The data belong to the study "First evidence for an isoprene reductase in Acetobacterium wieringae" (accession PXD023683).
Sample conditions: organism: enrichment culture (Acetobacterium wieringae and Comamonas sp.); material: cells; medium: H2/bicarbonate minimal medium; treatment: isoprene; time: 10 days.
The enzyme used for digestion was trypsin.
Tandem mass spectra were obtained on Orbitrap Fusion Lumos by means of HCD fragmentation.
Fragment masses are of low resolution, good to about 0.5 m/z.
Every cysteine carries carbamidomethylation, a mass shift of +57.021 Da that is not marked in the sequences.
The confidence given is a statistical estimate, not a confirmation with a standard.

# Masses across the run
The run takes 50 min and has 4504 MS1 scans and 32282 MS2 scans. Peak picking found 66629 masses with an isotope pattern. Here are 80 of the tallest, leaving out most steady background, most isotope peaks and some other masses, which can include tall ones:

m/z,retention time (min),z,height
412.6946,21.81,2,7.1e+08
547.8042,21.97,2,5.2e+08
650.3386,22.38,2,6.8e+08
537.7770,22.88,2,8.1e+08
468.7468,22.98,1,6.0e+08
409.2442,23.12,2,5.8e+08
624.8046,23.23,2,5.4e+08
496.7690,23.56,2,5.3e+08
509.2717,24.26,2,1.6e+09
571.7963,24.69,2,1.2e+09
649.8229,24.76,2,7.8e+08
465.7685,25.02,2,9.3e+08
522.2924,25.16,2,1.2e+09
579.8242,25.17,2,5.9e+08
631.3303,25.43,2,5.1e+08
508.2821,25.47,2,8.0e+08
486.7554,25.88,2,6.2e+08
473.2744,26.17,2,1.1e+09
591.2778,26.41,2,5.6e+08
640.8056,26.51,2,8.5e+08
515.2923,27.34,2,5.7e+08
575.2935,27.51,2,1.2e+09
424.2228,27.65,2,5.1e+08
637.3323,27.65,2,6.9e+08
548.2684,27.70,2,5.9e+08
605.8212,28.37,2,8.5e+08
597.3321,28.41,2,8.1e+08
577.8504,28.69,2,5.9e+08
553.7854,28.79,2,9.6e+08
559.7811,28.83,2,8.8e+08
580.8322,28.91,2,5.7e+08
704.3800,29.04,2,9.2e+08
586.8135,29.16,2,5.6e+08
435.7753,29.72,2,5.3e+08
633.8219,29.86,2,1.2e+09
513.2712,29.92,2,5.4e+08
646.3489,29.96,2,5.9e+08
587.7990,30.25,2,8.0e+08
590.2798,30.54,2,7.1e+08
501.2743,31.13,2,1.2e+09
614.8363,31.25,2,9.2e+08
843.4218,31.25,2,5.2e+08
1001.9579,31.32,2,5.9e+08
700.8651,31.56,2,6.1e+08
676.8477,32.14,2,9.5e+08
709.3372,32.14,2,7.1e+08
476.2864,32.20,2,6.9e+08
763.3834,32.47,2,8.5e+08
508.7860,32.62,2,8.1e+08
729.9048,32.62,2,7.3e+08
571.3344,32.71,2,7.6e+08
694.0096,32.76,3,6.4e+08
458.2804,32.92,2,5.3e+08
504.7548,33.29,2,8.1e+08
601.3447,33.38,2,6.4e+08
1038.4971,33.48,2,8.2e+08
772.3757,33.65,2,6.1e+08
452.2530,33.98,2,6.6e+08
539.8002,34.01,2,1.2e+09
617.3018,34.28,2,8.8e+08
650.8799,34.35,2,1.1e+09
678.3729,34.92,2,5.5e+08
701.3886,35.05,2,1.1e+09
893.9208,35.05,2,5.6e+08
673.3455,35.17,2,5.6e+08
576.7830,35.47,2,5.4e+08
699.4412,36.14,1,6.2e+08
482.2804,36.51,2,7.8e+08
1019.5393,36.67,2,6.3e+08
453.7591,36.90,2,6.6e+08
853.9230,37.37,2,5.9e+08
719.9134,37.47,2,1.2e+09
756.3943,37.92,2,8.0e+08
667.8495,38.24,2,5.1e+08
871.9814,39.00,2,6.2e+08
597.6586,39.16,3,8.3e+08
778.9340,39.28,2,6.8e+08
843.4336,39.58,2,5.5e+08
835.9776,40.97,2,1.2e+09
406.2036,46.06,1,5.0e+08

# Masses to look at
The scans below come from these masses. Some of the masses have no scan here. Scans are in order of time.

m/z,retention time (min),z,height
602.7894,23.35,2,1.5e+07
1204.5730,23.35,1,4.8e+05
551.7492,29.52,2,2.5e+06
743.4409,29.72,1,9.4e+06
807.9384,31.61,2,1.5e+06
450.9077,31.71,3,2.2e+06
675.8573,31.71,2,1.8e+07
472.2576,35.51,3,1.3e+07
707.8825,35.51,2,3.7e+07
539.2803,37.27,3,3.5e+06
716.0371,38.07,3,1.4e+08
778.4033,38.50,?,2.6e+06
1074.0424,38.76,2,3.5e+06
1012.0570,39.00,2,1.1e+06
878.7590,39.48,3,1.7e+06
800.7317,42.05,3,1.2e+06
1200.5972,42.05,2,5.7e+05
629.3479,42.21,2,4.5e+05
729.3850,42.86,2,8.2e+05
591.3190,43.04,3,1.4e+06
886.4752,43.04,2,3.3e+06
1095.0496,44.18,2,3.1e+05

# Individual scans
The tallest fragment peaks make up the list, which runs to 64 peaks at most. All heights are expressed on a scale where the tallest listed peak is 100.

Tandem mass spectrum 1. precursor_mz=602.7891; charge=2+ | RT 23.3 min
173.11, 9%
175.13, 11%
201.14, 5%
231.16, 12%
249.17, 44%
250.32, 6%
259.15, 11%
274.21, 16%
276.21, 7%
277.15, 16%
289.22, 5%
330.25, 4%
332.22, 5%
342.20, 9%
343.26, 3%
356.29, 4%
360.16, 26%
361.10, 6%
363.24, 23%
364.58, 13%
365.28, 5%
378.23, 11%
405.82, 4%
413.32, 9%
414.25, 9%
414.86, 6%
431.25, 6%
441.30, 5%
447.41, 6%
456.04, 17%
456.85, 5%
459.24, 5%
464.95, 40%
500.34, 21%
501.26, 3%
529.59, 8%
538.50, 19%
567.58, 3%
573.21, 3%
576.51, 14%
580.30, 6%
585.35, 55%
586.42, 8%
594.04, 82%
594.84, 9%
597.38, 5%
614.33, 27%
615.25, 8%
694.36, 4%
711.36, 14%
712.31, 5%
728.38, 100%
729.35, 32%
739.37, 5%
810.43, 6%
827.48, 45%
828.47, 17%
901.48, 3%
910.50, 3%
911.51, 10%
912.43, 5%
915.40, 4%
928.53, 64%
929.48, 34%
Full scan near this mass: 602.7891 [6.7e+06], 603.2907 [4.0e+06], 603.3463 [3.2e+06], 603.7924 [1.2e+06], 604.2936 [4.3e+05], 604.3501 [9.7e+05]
Candidate: EFTVNNHSTR
Assignment confidence: 99%
Peak annotations: 175.13 = y1, 276.21 = y2, 363.24 = y3, 500.34 = y4, 614.33 = y5, 728.38 = y6, 827.48 = y7, 928.53 = y8, 464.95 = y8²⁺, 538.50 = y9²⁺, 277.15 = b2, 378.23 = b3, 597.38 = y5-NH3, 711.36 = y6-NH3, 810.43 = y7-NH3, 910.50 = y8-H2O, 360.16 = b3-H2O, 459.24 = b4-H2O, 249.17 = a2, 901.48 = a8, 259.15 = b2-H2O or y2-NH3, 911.51 = y8-NH3 or b8-H2O, 594.04 = precursor-H2O²⁺, 361.10 = b3-H2O M+1, 501.26 = y4 M+1, 615.25 = y5 M+1, 712.31 = y6-NH3 M+1, 729.35 = y6 M+1, 828.47 = y7 M+1

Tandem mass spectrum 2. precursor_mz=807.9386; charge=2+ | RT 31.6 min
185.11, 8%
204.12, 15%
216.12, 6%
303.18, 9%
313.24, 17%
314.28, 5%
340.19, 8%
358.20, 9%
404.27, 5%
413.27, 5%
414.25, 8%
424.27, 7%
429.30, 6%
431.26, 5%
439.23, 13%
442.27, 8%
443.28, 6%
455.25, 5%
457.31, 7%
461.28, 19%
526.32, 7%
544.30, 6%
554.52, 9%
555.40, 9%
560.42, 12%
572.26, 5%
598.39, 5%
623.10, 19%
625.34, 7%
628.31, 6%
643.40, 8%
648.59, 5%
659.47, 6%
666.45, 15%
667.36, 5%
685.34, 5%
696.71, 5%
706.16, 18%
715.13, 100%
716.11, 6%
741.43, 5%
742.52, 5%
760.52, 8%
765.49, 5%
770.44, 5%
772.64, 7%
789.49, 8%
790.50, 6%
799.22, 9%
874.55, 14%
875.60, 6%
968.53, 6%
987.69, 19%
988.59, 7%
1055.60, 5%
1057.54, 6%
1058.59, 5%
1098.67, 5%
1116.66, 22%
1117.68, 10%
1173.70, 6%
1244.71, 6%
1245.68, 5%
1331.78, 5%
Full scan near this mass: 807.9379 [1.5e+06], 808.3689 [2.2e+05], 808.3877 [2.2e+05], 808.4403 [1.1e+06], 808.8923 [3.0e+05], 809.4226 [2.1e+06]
Candidate: ADPSKELNTVVGTVGK
Assignment confidence: 99%
Peak annotations: 204.12 = y2, 303.18 = y3, 404.27 = y4, 461.28 = y5, 560.42 = y6, 659.47 = y7, 760.52 = y8, 874.55 = y9, 987.69 = y10, 1116.66 = y11, 1244.71 = y12, 623.10 = y12²⁺, 1331.78 = y13, 666.45 = y13²⁺, 715.13 = y14²⁺, 772.64 = y15²⁺, 628.31 = b6, 741.43 = b7, 1055.60 = b10, 1098.67 = y11-H2O, 799.22 = precursor-H2O²⁺, 875.60 = y9 M+1, 988.59 = y10 M+1, 1117.68 = y11 M+1, 1245.68 = y12 M+1

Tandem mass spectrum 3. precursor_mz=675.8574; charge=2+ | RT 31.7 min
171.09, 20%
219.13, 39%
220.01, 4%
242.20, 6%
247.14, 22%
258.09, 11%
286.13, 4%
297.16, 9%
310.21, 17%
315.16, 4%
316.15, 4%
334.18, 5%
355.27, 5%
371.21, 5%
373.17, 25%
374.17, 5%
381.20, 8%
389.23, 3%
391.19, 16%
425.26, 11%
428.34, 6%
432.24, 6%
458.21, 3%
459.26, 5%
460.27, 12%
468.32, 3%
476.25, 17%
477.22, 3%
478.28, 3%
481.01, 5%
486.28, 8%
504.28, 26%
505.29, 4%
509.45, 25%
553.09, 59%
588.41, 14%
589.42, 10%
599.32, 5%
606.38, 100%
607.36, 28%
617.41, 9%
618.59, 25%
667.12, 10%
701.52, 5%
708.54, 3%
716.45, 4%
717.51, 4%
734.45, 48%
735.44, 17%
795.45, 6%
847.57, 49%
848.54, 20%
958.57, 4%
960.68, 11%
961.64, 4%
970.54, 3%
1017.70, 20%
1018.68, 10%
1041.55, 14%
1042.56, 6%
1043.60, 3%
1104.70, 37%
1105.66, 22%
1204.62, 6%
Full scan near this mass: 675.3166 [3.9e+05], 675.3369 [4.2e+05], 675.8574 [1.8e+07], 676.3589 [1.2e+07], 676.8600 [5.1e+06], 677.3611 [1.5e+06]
Candidate: DMSGLLKPGAAYK
Assignment confidence: 99%
Peak annotations: 310.21 = y2, 381.20 = y3, 606.38 = y6, 734.45 = y7, 847.57 = y8, 960.68 = y9, 481.01 = y9²⁺, 1017.70 = y10, 1104.70 = y11, 553.09 = y11²⁺, 618.59 = y12²⁺, 247.14 = b2, 334.18 = b3, 391.19 = b4, 504.28 = b5, 617.41 = b6, 970.54 = b10, 1041.55 = b11, 1204.62 = b12, 588.41 = y6-H2O, 716.45 = y7-H2O, 373.17 = b4-H2O, 486.28 = b5-H2O, 599.32 = b6-H2O, 219.13 = a2, 476.25 = a5, 509.45 = y5 or y10²⁺, 667.12 = precursor-H2O²⁺, 505.29 = b5 M+1, 607.36 = y6 M+1, 735.44 = y7 M+1, 848.54 = y8 M+1, 961.64 = y9 M+1, 1018.68 = y10 M+1, 1042.56 = b11 M+1, 1105.66 = y11 M+1

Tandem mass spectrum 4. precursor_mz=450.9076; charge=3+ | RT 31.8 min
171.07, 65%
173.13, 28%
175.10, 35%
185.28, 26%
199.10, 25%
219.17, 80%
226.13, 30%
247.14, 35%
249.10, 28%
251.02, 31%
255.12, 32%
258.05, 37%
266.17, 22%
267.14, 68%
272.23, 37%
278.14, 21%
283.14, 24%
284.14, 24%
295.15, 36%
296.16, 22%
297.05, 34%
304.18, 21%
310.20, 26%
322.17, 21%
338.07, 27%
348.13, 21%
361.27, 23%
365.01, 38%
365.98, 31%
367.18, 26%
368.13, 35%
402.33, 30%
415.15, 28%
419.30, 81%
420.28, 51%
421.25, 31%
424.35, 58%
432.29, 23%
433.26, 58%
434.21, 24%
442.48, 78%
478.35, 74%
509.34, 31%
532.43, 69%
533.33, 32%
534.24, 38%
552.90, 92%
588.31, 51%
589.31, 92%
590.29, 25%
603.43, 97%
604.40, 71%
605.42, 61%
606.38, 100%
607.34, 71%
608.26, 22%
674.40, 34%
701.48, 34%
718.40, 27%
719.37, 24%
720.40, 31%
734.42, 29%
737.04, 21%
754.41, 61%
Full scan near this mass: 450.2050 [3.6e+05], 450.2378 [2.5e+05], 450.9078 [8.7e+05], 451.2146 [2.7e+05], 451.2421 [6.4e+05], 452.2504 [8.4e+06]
Same neutral mass as scan 3, at another charge and at about the same time. Shared peaks include that scan's b2, y2, y6, y7 and y11²⁺.
Candidate: DMSGLLKPGAAYK
Assignment confidence: 99%
Peak annotations: 310.20 = y2, 606.38 = y6, 734.42 = y7, 368.13 = y7²⁺, 424.35 = y8²⁺, 552.90 = y11²⁺, 247.14 = b2, 219.17 = a2, 509.34 = y5 or y10²⁺

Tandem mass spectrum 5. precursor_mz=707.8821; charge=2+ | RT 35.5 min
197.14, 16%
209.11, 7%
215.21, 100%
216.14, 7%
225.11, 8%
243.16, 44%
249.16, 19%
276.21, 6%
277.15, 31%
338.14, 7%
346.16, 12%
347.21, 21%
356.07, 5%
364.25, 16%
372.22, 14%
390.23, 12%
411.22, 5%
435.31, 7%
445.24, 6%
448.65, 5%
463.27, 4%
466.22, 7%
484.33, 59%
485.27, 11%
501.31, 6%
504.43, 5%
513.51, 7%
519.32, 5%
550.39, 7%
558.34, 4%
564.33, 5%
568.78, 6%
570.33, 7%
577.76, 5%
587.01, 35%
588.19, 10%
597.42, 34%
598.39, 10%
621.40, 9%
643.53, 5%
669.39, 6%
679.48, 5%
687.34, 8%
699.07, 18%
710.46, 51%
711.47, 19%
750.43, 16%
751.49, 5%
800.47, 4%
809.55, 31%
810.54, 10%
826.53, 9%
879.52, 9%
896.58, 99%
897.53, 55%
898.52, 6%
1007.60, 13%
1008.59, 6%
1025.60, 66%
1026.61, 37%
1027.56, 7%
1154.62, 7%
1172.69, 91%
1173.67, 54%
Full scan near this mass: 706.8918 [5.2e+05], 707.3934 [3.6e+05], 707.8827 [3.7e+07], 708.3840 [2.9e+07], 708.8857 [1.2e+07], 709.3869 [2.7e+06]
Candidate: EIFESVLLHAEK
Assignment confidence: 99%
Peak annotations: 276.21 = y2, 347.21 = y3, 484.33 = y4, 597.42 = y5, 710.46 = y6, 809.55 = y7, 896.58 = y8, 1025.60 = y9, 513.51 = y9²⁺, 1172.69 = y10, 587.01 = y10²⁺, 643.53 = y11²⁺, 243.16 = b2, 390.23 = b3, 519.32 = b4, 466.22 = y4-H2O, 879.52 = y8-NH3, 1007.60 = y9-H2O, 1154.62 = y10-H2O, 225.11 = b2-H2O, 372.22 = b3-H2O, 501.31 = b4-H2O, 687.34 = b6-H2O, 800.47 = b7-H2O, 215.21 = a2, 699.07 = precursor-H2O²⁺, 485.27 = y4 M+1, 598.39 = y5 M+1, 711.47 = y6 M+1, 810.54 = y7 M+1, 897.53 = y8 M+1, 1026.61 = y9 M+1, 1173.67 = y10 M+1

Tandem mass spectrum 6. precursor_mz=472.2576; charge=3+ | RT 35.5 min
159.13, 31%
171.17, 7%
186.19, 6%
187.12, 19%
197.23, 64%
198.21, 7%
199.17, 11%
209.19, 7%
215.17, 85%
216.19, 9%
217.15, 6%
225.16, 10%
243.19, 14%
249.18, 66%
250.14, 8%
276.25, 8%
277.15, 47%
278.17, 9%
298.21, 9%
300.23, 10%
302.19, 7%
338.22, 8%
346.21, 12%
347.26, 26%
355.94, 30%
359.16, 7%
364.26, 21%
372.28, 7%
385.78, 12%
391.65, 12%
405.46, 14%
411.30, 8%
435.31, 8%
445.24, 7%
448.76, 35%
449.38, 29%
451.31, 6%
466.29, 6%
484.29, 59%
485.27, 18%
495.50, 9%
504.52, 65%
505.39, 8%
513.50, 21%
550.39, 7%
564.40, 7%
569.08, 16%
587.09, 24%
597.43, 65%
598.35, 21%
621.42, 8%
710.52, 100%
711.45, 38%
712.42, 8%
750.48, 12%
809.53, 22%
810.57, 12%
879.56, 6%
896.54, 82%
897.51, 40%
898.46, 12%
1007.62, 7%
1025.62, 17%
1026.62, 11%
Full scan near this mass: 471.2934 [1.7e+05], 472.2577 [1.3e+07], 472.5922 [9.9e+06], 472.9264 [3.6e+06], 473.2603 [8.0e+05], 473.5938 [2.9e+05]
Same neutral mass as scan 5, in a different charge state and at about the same time. The peaks in common include scan 5's y4, y5, y6, y7, y8, y9, y9²⁺ and y10²⁺.
Candidate: EIFESVLLHAEK
Assignment confidence: 99%
Peak annotations: 276.25 = y2, 347.26 = y3, 484.29 = y4, 597.43 = y5, 710.52 = y6, 355.94 = y6²⁺, 809.53 = y7, 405.46 = y7²⁺, 896.54 = y8, 448.76 = y8²⁺, 1025.62 = y9, 513.50 = y9²⁺, 587.09 = y10²⁺, 391.65 = y10³⁺, 243.19 = b2, 879.56 = y8-NH3, 1007.62 = y9-H2O, 225.16 = b2-H2O, 372.28 = b3-H2O, 215.17 = a2, 485.27 = y4 M+1, 598.35 = y5 M+1, 711.45 = y6 M+1, 810.57 = y7 M+1, 897.51 = y8 M+1, 1026.62 = y9 M+1

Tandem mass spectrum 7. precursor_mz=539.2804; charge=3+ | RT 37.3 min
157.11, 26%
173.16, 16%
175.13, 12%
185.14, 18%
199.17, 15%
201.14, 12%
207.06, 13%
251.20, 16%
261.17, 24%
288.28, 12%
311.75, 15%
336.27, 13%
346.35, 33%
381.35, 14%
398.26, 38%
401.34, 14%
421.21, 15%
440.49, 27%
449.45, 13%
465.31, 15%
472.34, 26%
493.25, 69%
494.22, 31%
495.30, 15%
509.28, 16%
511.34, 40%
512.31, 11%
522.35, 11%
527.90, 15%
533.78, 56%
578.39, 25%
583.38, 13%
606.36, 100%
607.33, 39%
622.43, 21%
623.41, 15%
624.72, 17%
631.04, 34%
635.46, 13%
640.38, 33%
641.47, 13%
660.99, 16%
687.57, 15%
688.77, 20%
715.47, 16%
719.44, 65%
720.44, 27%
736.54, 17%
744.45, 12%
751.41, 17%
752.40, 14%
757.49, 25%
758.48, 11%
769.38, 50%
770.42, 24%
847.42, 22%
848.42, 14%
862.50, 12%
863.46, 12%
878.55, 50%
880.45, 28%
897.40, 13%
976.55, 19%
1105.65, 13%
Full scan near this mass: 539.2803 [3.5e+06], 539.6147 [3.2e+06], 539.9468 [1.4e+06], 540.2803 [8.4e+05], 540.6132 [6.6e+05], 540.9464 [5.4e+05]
Candidate: (pyro)-QMIHIIQEELHNK
Assignment confidence: 99%
Peak annotations: 261.17 = y2, 398.26 = y3, 511.34 = y4, 640.38 = y5, 769.38 = y6, 897.40 = y7, 449.45 = y7²⁺, 631.04 = y10²⁺, 421.21 = y10³⁺, 687.57 = y11²⁺, 493.25 = b4, 606.36 = b5, 719.44 = b6, 847.42 = b7, 976.55 = b8, 751.41 = y6-H2O, 880.45 = y7-NH3, 465.31 = a4, 578.39 = a5, 1105.65 = b9 or y9-H2O, 494.22 = b4 M+1, 512.31 = y4 M+1, 607.33 = b5 M+1, 641.47 = y5 M+1, 720.44 = b6 M+1, 770.42 = y6 M+1, 848.42 = b7 M+1

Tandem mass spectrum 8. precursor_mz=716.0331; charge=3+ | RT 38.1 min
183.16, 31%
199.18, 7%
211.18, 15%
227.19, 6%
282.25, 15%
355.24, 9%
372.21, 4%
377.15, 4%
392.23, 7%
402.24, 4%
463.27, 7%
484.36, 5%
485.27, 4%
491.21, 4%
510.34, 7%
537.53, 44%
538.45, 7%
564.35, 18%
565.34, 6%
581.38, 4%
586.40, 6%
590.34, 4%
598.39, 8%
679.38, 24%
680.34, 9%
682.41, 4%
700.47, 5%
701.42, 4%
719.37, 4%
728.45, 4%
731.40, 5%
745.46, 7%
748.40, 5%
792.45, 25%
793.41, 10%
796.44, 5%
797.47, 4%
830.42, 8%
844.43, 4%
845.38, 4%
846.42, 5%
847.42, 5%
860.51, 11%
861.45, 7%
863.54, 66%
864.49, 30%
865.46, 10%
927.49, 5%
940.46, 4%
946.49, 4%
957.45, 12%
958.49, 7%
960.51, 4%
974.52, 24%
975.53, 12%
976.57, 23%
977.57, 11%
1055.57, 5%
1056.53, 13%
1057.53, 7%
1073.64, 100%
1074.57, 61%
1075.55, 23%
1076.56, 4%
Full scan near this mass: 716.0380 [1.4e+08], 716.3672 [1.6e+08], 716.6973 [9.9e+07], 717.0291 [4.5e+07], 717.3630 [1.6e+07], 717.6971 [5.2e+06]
Candidate: ILQENFDNVPIALDTANMK
Assignment confidence: 50%
Also possible: LLQENFDNVPIALDTANMK, probability 50%
Leucine and isoleucine cannot be told apart here.
Peak annotations, taking the likeliest candidate: 392.23 = y3, 463.27 = y4, 564.35 = y5, 679.38 = y6, 792.45 = y7, 863.54 = y8, 976.57 = y9, 1073.64 = y10, 960.51 = y17²⁺, 227.19 = b2, 355.24 = b3, 484.36 = b4, 598.39 = b5, 745.46 = b6, 860.51 = b7, 974.52 = b8, 846.42 = y8-NH3, 581.38 = b5-NH3, 728.45 = b6-NH3, 957.45 = b8-NH3, 199.18 = a2, 946.49 = a8, 537.53 = y10²⁺ or b9²⁺, 1056.53 = b9-NH3 or y10-NH3, 565.34 = y5 M+1, 680.34 = y6 M+1, 793.41 = y7 M+1, 861.45 = b7 M+1, 864.49 = y8 M+1, 958.49 = b8-NH3 M+1, 975.53 = b8 M+1, 977.57 = y9 M+1, 1074.57 = y10 M+1

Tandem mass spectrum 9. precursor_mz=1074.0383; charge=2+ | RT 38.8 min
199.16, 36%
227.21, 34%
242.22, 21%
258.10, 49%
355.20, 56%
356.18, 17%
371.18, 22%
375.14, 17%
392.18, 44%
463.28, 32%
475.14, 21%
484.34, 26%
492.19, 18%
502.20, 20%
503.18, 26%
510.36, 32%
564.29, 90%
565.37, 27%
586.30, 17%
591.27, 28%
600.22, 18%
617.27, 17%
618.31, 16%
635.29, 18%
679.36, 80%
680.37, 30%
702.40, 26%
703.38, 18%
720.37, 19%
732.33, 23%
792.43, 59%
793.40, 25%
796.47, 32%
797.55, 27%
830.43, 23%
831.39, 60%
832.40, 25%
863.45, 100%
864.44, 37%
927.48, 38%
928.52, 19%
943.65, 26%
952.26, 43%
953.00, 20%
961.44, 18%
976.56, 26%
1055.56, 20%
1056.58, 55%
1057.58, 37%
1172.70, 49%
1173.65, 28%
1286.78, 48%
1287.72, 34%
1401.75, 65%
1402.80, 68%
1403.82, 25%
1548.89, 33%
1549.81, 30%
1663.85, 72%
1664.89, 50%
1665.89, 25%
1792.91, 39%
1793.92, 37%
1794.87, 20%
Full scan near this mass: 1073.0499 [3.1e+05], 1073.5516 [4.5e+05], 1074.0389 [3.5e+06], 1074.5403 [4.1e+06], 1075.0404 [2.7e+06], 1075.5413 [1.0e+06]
Candidate: ILQENFDN(deam)VPIALDTANMK
Assignment confidence: 50%
Also possible: ILQEN(deam)FDNVPIALDTANMK, probability 20%; LLQEN(deam)FDNVPIALDTANMK, probability 20%
Peak annotations, taking the likeliest candidate: 392.18 = y3, 463.28 = y4, 564.29 = y5, 679.36 = y6, 792.43 = y7, 863.45 = y8, 976.56 = y9, 1172.70 = y11, 1287.72 = y12, 1402.80 = y13, 1549.81 = y14, 1663.85 = y15, 1792.91 = y16, 227.21 = b2, 355.20 = b3, 484.34 = b4, 375.14 = y3-NH3, 1055.56 = y10-H2O, 199.16 = a2, 1056.58 = b9-H2O or y10-NH3, 356.18 = b3 M+1, 565.37 = y5 M+1, 680.37 = y6 M+1, 793.40 = y7 M+1, 864.44 = y8 M+1, 1173.65 = y11 M+1, 1403.82 = y13 M+1, 1664.89 = y15 M+1, 1793.92 = y16 M+1

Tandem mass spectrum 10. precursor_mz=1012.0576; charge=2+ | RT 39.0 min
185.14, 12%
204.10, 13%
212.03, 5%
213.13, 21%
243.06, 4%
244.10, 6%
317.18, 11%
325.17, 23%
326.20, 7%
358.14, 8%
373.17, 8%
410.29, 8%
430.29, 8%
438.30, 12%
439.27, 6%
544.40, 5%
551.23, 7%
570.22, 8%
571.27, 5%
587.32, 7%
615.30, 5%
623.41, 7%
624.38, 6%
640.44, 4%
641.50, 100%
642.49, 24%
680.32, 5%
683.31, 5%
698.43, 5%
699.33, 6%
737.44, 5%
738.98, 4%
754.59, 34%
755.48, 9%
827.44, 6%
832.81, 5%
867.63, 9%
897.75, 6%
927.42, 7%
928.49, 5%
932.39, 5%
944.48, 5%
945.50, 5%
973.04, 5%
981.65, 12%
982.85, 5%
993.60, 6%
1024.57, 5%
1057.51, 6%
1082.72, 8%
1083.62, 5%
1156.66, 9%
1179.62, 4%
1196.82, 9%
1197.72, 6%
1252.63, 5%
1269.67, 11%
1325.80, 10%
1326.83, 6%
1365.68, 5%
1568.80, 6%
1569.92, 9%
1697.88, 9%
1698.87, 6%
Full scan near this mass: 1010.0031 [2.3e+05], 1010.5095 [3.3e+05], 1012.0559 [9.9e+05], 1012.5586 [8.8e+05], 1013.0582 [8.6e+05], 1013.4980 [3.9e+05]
Candidate: LVIEDQENTNILPNLIGK
Assignment confidence: 99%
Peak annotations: 204.10 = y2, 317.18 = y3, 430.29 = y4, 544.40 = y5, 641.50 = y6, 754.59 = y7, 867.63 = y8, 981.65 = y9, 1082.72 = y10, 1196.82 = y11, 1325.80 = y12, 1568.80 = y14, 1697.88 = y15, 213.13 = b2, 570.22 = b5, 698.43 = b6, 827.44 = b7, 1156.66 = b10, 1269.67 = b11, 623.41 = y6-H2O, 737.44 = y7-NH3, 1179.62 = y11-NH3, 438.30 = b4-NH3, 680.32 = b6-H2O, 1024.57 = b9-H2O, 1252.63 = b11-NH3, 1365.68 = b12-NH3, 185.14 = a2, 642.49 = y6 M+1, 755.48 = y7 M+1, 1083.62 = y10 M+1, 1197.72 = y11 M+1, 1326.83 = y12 M+1, 1698.87 = y15 M+1

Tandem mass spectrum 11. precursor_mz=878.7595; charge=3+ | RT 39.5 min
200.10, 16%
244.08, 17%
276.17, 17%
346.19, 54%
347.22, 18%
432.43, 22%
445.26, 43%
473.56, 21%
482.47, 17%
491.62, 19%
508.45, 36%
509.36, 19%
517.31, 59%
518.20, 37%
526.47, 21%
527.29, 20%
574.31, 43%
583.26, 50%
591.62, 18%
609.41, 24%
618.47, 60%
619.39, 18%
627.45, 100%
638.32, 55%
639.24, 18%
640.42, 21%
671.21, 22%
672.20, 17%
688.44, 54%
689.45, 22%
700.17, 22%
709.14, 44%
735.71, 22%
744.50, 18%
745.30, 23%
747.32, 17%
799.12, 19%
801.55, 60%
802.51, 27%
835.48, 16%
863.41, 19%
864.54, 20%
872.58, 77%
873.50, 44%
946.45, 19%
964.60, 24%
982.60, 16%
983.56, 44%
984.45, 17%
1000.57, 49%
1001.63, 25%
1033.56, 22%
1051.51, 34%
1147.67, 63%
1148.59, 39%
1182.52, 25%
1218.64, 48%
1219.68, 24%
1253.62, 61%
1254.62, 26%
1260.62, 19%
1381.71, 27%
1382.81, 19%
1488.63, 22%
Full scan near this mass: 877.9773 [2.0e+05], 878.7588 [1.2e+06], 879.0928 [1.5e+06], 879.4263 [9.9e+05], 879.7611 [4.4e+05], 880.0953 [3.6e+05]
Candidate: SIGHQDPGATSMAYAFQAINEVAQK
Assignment confidence: 99%
Peak annotations: 346.19 = y3, 445.26 = y4, 574.31 = y5, 688.44 = y6, 801.55 = y7, 872.58 = y8, 1000.57 = y9, 1147.67 = y10, 1218.64 = y11, 1381.71 = y12, 638.32 = b6, 863.41 = b9, 432.43 = b9²⁺, 964.60 = b10, 1051.51 = b11, 526.47 = b11²⁺, 1182.52 = b12, 1253.62 = b13, 627.45 = b13²⁺, 709.14 = b14²⁺, 744.50 = b15²⁺, 982.60 = y9-H2O, 983.56 = y9-NH3, 946.45 = b10-H2O, 1033.56 = b11-H2O, 618.47 = b13-H2O²⁺, 835.48 = a9, 639.24 = b6 M+1, 689.45 = y6 M+1, 802.51 = y7 M+1, 873.50 = y8 M+1, 984.45 = y9-NH3 M+1, 1001.63 = y9 M+1, 1148.59 = y10 M+1, 1219.68 = y11 M+1, 1254.62 = b13 M+1, 1382.81 = y12 M+1

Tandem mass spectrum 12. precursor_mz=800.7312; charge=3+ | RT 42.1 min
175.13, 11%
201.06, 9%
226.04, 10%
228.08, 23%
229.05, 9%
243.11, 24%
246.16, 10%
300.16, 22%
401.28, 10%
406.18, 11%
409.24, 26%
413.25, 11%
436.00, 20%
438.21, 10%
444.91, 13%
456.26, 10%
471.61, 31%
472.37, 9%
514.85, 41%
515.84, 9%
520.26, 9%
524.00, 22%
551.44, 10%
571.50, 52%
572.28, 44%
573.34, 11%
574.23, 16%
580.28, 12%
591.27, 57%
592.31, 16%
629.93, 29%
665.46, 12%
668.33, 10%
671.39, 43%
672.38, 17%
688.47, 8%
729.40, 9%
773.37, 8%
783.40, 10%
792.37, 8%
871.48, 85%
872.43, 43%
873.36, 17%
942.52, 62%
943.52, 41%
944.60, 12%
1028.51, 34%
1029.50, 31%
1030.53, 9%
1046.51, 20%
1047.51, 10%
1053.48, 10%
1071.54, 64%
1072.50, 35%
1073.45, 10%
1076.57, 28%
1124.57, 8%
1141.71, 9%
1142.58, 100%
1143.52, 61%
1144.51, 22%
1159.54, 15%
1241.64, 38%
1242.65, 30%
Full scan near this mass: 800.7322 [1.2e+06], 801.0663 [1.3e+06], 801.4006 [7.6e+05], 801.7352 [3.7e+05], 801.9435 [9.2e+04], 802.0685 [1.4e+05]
Candidate: NQYNAPISASLVAEAAEVYYAR
Assignment confidence: 99%
Peak annotations: 175.13 = y1, 246.16 = y2, 409.24 = y3, 572.28 = y4, 671.39 = y5, 871.48 = y7, 942.52 = y8, 1071.54 = y9, 1142.58 = y10, 1241.64 = y11, 243.11 = b2, 406.18 = b3, 520.26 = b4, 591.27 = b5, 688.47 = b6, 1046.51 = b10, 1159.54 = b11, 580.28 = b11²⁺, 629.93 = b12²⁺, 665.46 = b13²⁺, 1053.48 = y9-H2O, 1124.57 = y10-H2O, 574.23 = b5-NH3, 1028.51 = b10-H2O, 571.50 = b11-H2O²⁺, 773.37 = a7, 783.40 = b7-H2O or y6-NH3, 573.34 = y4 M+1, 592.31 = b5 M+1, 672.38 = y5 M+1, 872.43 = y7 M+1, 943.52 = y8 M+1, 1047.51 = b10 M+1, 1072.50 = y9 M+1, 1143.52 = y10 M+1, 1242.65 = y11 M+1

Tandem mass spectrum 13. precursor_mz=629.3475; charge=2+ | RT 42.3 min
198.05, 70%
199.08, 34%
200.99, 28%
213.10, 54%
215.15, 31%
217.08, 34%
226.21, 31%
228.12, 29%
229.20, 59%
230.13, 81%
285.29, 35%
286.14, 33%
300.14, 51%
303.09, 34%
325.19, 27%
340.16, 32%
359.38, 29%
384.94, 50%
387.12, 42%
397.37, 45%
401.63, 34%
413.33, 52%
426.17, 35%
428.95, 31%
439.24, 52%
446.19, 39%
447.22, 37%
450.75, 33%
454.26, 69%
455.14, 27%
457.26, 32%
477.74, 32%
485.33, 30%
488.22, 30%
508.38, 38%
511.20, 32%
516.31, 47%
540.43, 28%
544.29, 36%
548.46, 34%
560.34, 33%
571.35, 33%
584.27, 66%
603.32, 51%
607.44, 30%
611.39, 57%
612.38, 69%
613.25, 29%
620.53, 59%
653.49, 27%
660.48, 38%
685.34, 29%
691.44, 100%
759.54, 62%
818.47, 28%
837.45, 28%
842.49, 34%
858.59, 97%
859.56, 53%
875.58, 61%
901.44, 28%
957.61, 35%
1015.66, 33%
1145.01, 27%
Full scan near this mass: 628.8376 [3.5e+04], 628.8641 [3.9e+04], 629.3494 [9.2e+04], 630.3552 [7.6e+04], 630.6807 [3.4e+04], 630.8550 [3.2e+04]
Candidate: no reliable match

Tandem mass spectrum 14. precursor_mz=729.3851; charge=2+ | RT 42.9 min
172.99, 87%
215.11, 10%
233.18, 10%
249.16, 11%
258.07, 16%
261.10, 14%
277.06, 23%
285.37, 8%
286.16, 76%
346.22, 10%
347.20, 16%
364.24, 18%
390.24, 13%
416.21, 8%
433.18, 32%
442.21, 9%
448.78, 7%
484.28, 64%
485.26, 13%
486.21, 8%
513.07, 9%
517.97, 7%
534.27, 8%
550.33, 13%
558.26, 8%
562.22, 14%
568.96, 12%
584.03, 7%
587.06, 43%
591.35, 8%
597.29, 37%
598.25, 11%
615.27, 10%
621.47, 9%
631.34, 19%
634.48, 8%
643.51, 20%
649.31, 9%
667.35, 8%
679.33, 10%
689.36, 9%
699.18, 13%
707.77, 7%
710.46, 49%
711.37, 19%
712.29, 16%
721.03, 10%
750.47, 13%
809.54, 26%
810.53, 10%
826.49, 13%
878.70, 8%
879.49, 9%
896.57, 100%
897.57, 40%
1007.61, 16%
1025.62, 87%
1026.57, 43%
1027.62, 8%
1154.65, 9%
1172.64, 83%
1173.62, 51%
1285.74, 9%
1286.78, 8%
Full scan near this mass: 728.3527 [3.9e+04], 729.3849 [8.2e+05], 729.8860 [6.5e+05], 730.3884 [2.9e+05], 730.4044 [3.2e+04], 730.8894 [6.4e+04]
Compared with scan 6, the neutral mass is about 43.00 Da heavier. The peaks in common include that scan's y4, y5, y6, y7, y8, y8²⁺, y9 and y10²⁺. Moved by the same mass: that scan's b2 to 286.16.
Candidate: (carb)-EIFESVLLHAEK
Assignment confidence: 90%
Peak annotations: 347.20 = y3, 484.28 = y4, 597.29 = y5, 710.46 = y6, 809.54 = y7, 896.57 = y8, 448.78 = y8²⁺, 1025.62 = y9, 1172.64 = y10, 587.06 = y10²⁺, 1285.74 = y11, 643.51 = y11²⁺, 172.99 = b1, 286.16 = b2, 433.18 = b3, 562.22 = b4, 649.31 = b5, 878.70 = y8-H2O, 879.49 = y8-NH3, 1007.61 = y9-H2O, 634.48 = y11-H2O²⁺, 416.21 = b3-NH3, 631.34 = b5-H2O, 534.27 = a4, 258.07 = a2 or y2-H2O, 1154.65 = y10-H2O or a10, 485.26 = y4 M+1, 598.25 = y5 M+1, 711.37 = y6 M+1, 810.53 = y7 M+1, 897.57 = y8 M+1, 1026.57 = y9 M+1, 1173.62 = y10 M+1, 1286.78 = y11 M+1

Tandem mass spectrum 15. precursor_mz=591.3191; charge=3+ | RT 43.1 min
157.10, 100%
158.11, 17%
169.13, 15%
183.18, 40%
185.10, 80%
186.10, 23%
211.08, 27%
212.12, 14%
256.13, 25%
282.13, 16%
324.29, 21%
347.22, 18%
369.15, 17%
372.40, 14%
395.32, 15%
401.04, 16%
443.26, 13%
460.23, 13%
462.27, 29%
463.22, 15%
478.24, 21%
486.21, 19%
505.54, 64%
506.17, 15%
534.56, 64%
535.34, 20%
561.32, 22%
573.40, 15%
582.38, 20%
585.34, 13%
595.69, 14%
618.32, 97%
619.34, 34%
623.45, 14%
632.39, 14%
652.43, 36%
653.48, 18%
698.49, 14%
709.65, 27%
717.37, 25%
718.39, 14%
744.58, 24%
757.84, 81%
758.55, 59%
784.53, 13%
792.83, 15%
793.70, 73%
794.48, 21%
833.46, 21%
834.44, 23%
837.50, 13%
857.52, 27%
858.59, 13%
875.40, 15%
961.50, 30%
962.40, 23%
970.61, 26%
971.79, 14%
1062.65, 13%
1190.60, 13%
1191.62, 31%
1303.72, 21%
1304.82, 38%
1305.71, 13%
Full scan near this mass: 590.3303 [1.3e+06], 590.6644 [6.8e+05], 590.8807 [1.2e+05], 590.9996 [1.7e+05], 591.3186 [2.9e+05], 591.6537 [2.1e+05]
Candidate: AIALTDLIDEVGVDATR
Assignment confidence: 99%
Peak annotations: 347.22 = y3, 462.27 = y4, 561.32 = y5, 618.32 = y6, 717.37 = y7, 961.50 = y9, 185.10 = b2, 256.13 = b3, 369.15 = b4, 585.34 = b6, 698.49 = b7, 157.10 = a2 or y1-H2O, 619.34 = y6 M+1, 718.39 = y7 M+1

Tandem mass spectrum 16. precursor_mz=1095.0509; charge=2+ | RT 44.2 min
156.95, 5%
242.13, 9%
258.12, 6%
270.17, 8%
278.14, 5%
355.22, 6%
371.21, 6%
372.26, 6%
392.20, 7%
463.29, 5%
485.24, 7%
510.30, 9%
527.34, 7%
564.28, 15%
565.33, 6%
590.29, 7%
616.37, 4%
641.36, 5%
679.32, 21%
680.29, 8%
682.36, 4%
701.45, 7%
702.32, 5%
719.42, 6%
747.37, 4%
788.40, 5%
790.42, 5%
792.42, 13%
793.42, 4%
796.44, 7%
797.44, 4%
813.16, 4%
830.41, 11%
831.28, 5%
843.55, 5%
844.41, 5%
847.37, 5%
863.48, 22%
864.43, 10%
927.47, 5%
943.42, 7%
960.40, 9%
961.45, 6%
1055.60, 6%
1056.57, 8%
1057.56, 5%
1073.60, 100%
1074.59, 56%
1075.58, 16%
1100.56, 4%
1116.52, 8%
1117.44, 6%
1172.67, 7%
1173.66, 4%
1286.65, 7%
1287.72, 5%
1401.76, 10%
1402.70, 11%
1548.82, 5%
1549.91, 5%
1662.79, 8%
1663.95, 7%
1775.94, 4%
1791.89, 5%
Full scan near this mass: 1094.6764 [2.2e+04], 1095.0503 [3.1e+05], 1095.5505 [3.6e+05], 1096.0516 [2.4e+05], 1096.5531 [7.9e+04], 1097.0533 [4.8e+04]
Candidate: (carb)-ILQENFDNVPIALDTANMK
Assignment confidence: 45%
Also possible: (carb)-LLQENFDNVPIALDTANMK, probability 45%
Leucine and isoleucine cannot be told apart here.
Peak annotations, taking the likeliest candidate: 278.14 = y2, 392.20 = y3, 463.29 = y4, 564.28 = y5, 679.32 = y6, 792.42 = y7, 863.48 = y8, 1073.60 = y10, 1172.67 = y11, 1286.65 = y12, 1401.76 = y13, 701.45 = y13²⁺, 1548.82 = y14, 1662.79 = y15, 1791.89 = y16, 960.40 = y17²⁺, 270.17 = b2, 527.34 = b4, 641.36 = b5, 788.40 = b6, 1116.52 = b9, 1055.60 = y10-H2O, 1056.57 = y10-NH3, 510.30 = b4-NH3, 242.13 = a2, 565.33 = y5 M+1, 680.29 = y6 M+1, 793.42 = y7 M+1, 864.43 = y8 M+1, 1057.56 = y10-NH3 M+1, 1074.59 = y10 M+1, 1117.44 = b9 M+1, 1173.66 = y11 M+1, 1287.72 = y12 M+1, 1402.70 = y13 M+1, 1549.91 = y14 M+1, 1663.95 = y15 M+1

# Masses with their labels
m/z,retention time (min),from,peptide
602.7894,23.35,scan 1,EFTVNNHSTR
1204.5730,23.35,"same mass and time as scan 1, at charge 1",EFTVNNHSTR
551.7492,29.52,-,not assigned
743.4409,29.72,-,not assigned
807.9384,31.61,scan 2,ADPSKELNTVVGTVGK
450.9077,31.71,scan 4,DMSGLLKPGAAYK
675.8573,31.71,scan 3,DMSGLLKPGAAYK
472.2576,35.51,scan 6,EIFESVLLHAEK
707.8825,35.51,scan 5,EIFESVLLHAEK
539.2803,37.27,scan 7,(pyro)-QMIHIIQEELHNK
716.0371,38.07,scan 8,ILQENFDNVPIALDTANMK (I or L uncertain)
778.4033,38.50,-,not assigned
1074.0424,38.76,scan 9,ILQENFDN(deam)VPIALDTANMK (site uncertain)
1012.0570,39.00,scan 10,LVIEDQENTNILPNLIGK
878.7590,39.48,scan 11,SIGHQDPGATSMAYAFQAINEVAQK
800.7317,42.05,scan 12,NQYNAPISASLVAEAAEVYYAR
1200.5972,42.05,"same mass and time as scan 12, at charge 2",NQYNAPISASLVAEAAEVYYAR
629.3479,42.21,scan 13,not assigned
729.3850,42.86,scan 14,(carb)-EIFESVLLHAEK
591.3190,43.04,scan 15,AIALTDLIDEVGVDATR
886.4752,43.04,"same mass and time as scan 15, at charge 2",AIALTDLIDEVGVDATR
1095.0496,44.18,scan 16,(carb)-ILQENFDNVPIALDTANMK (I or L uncertain)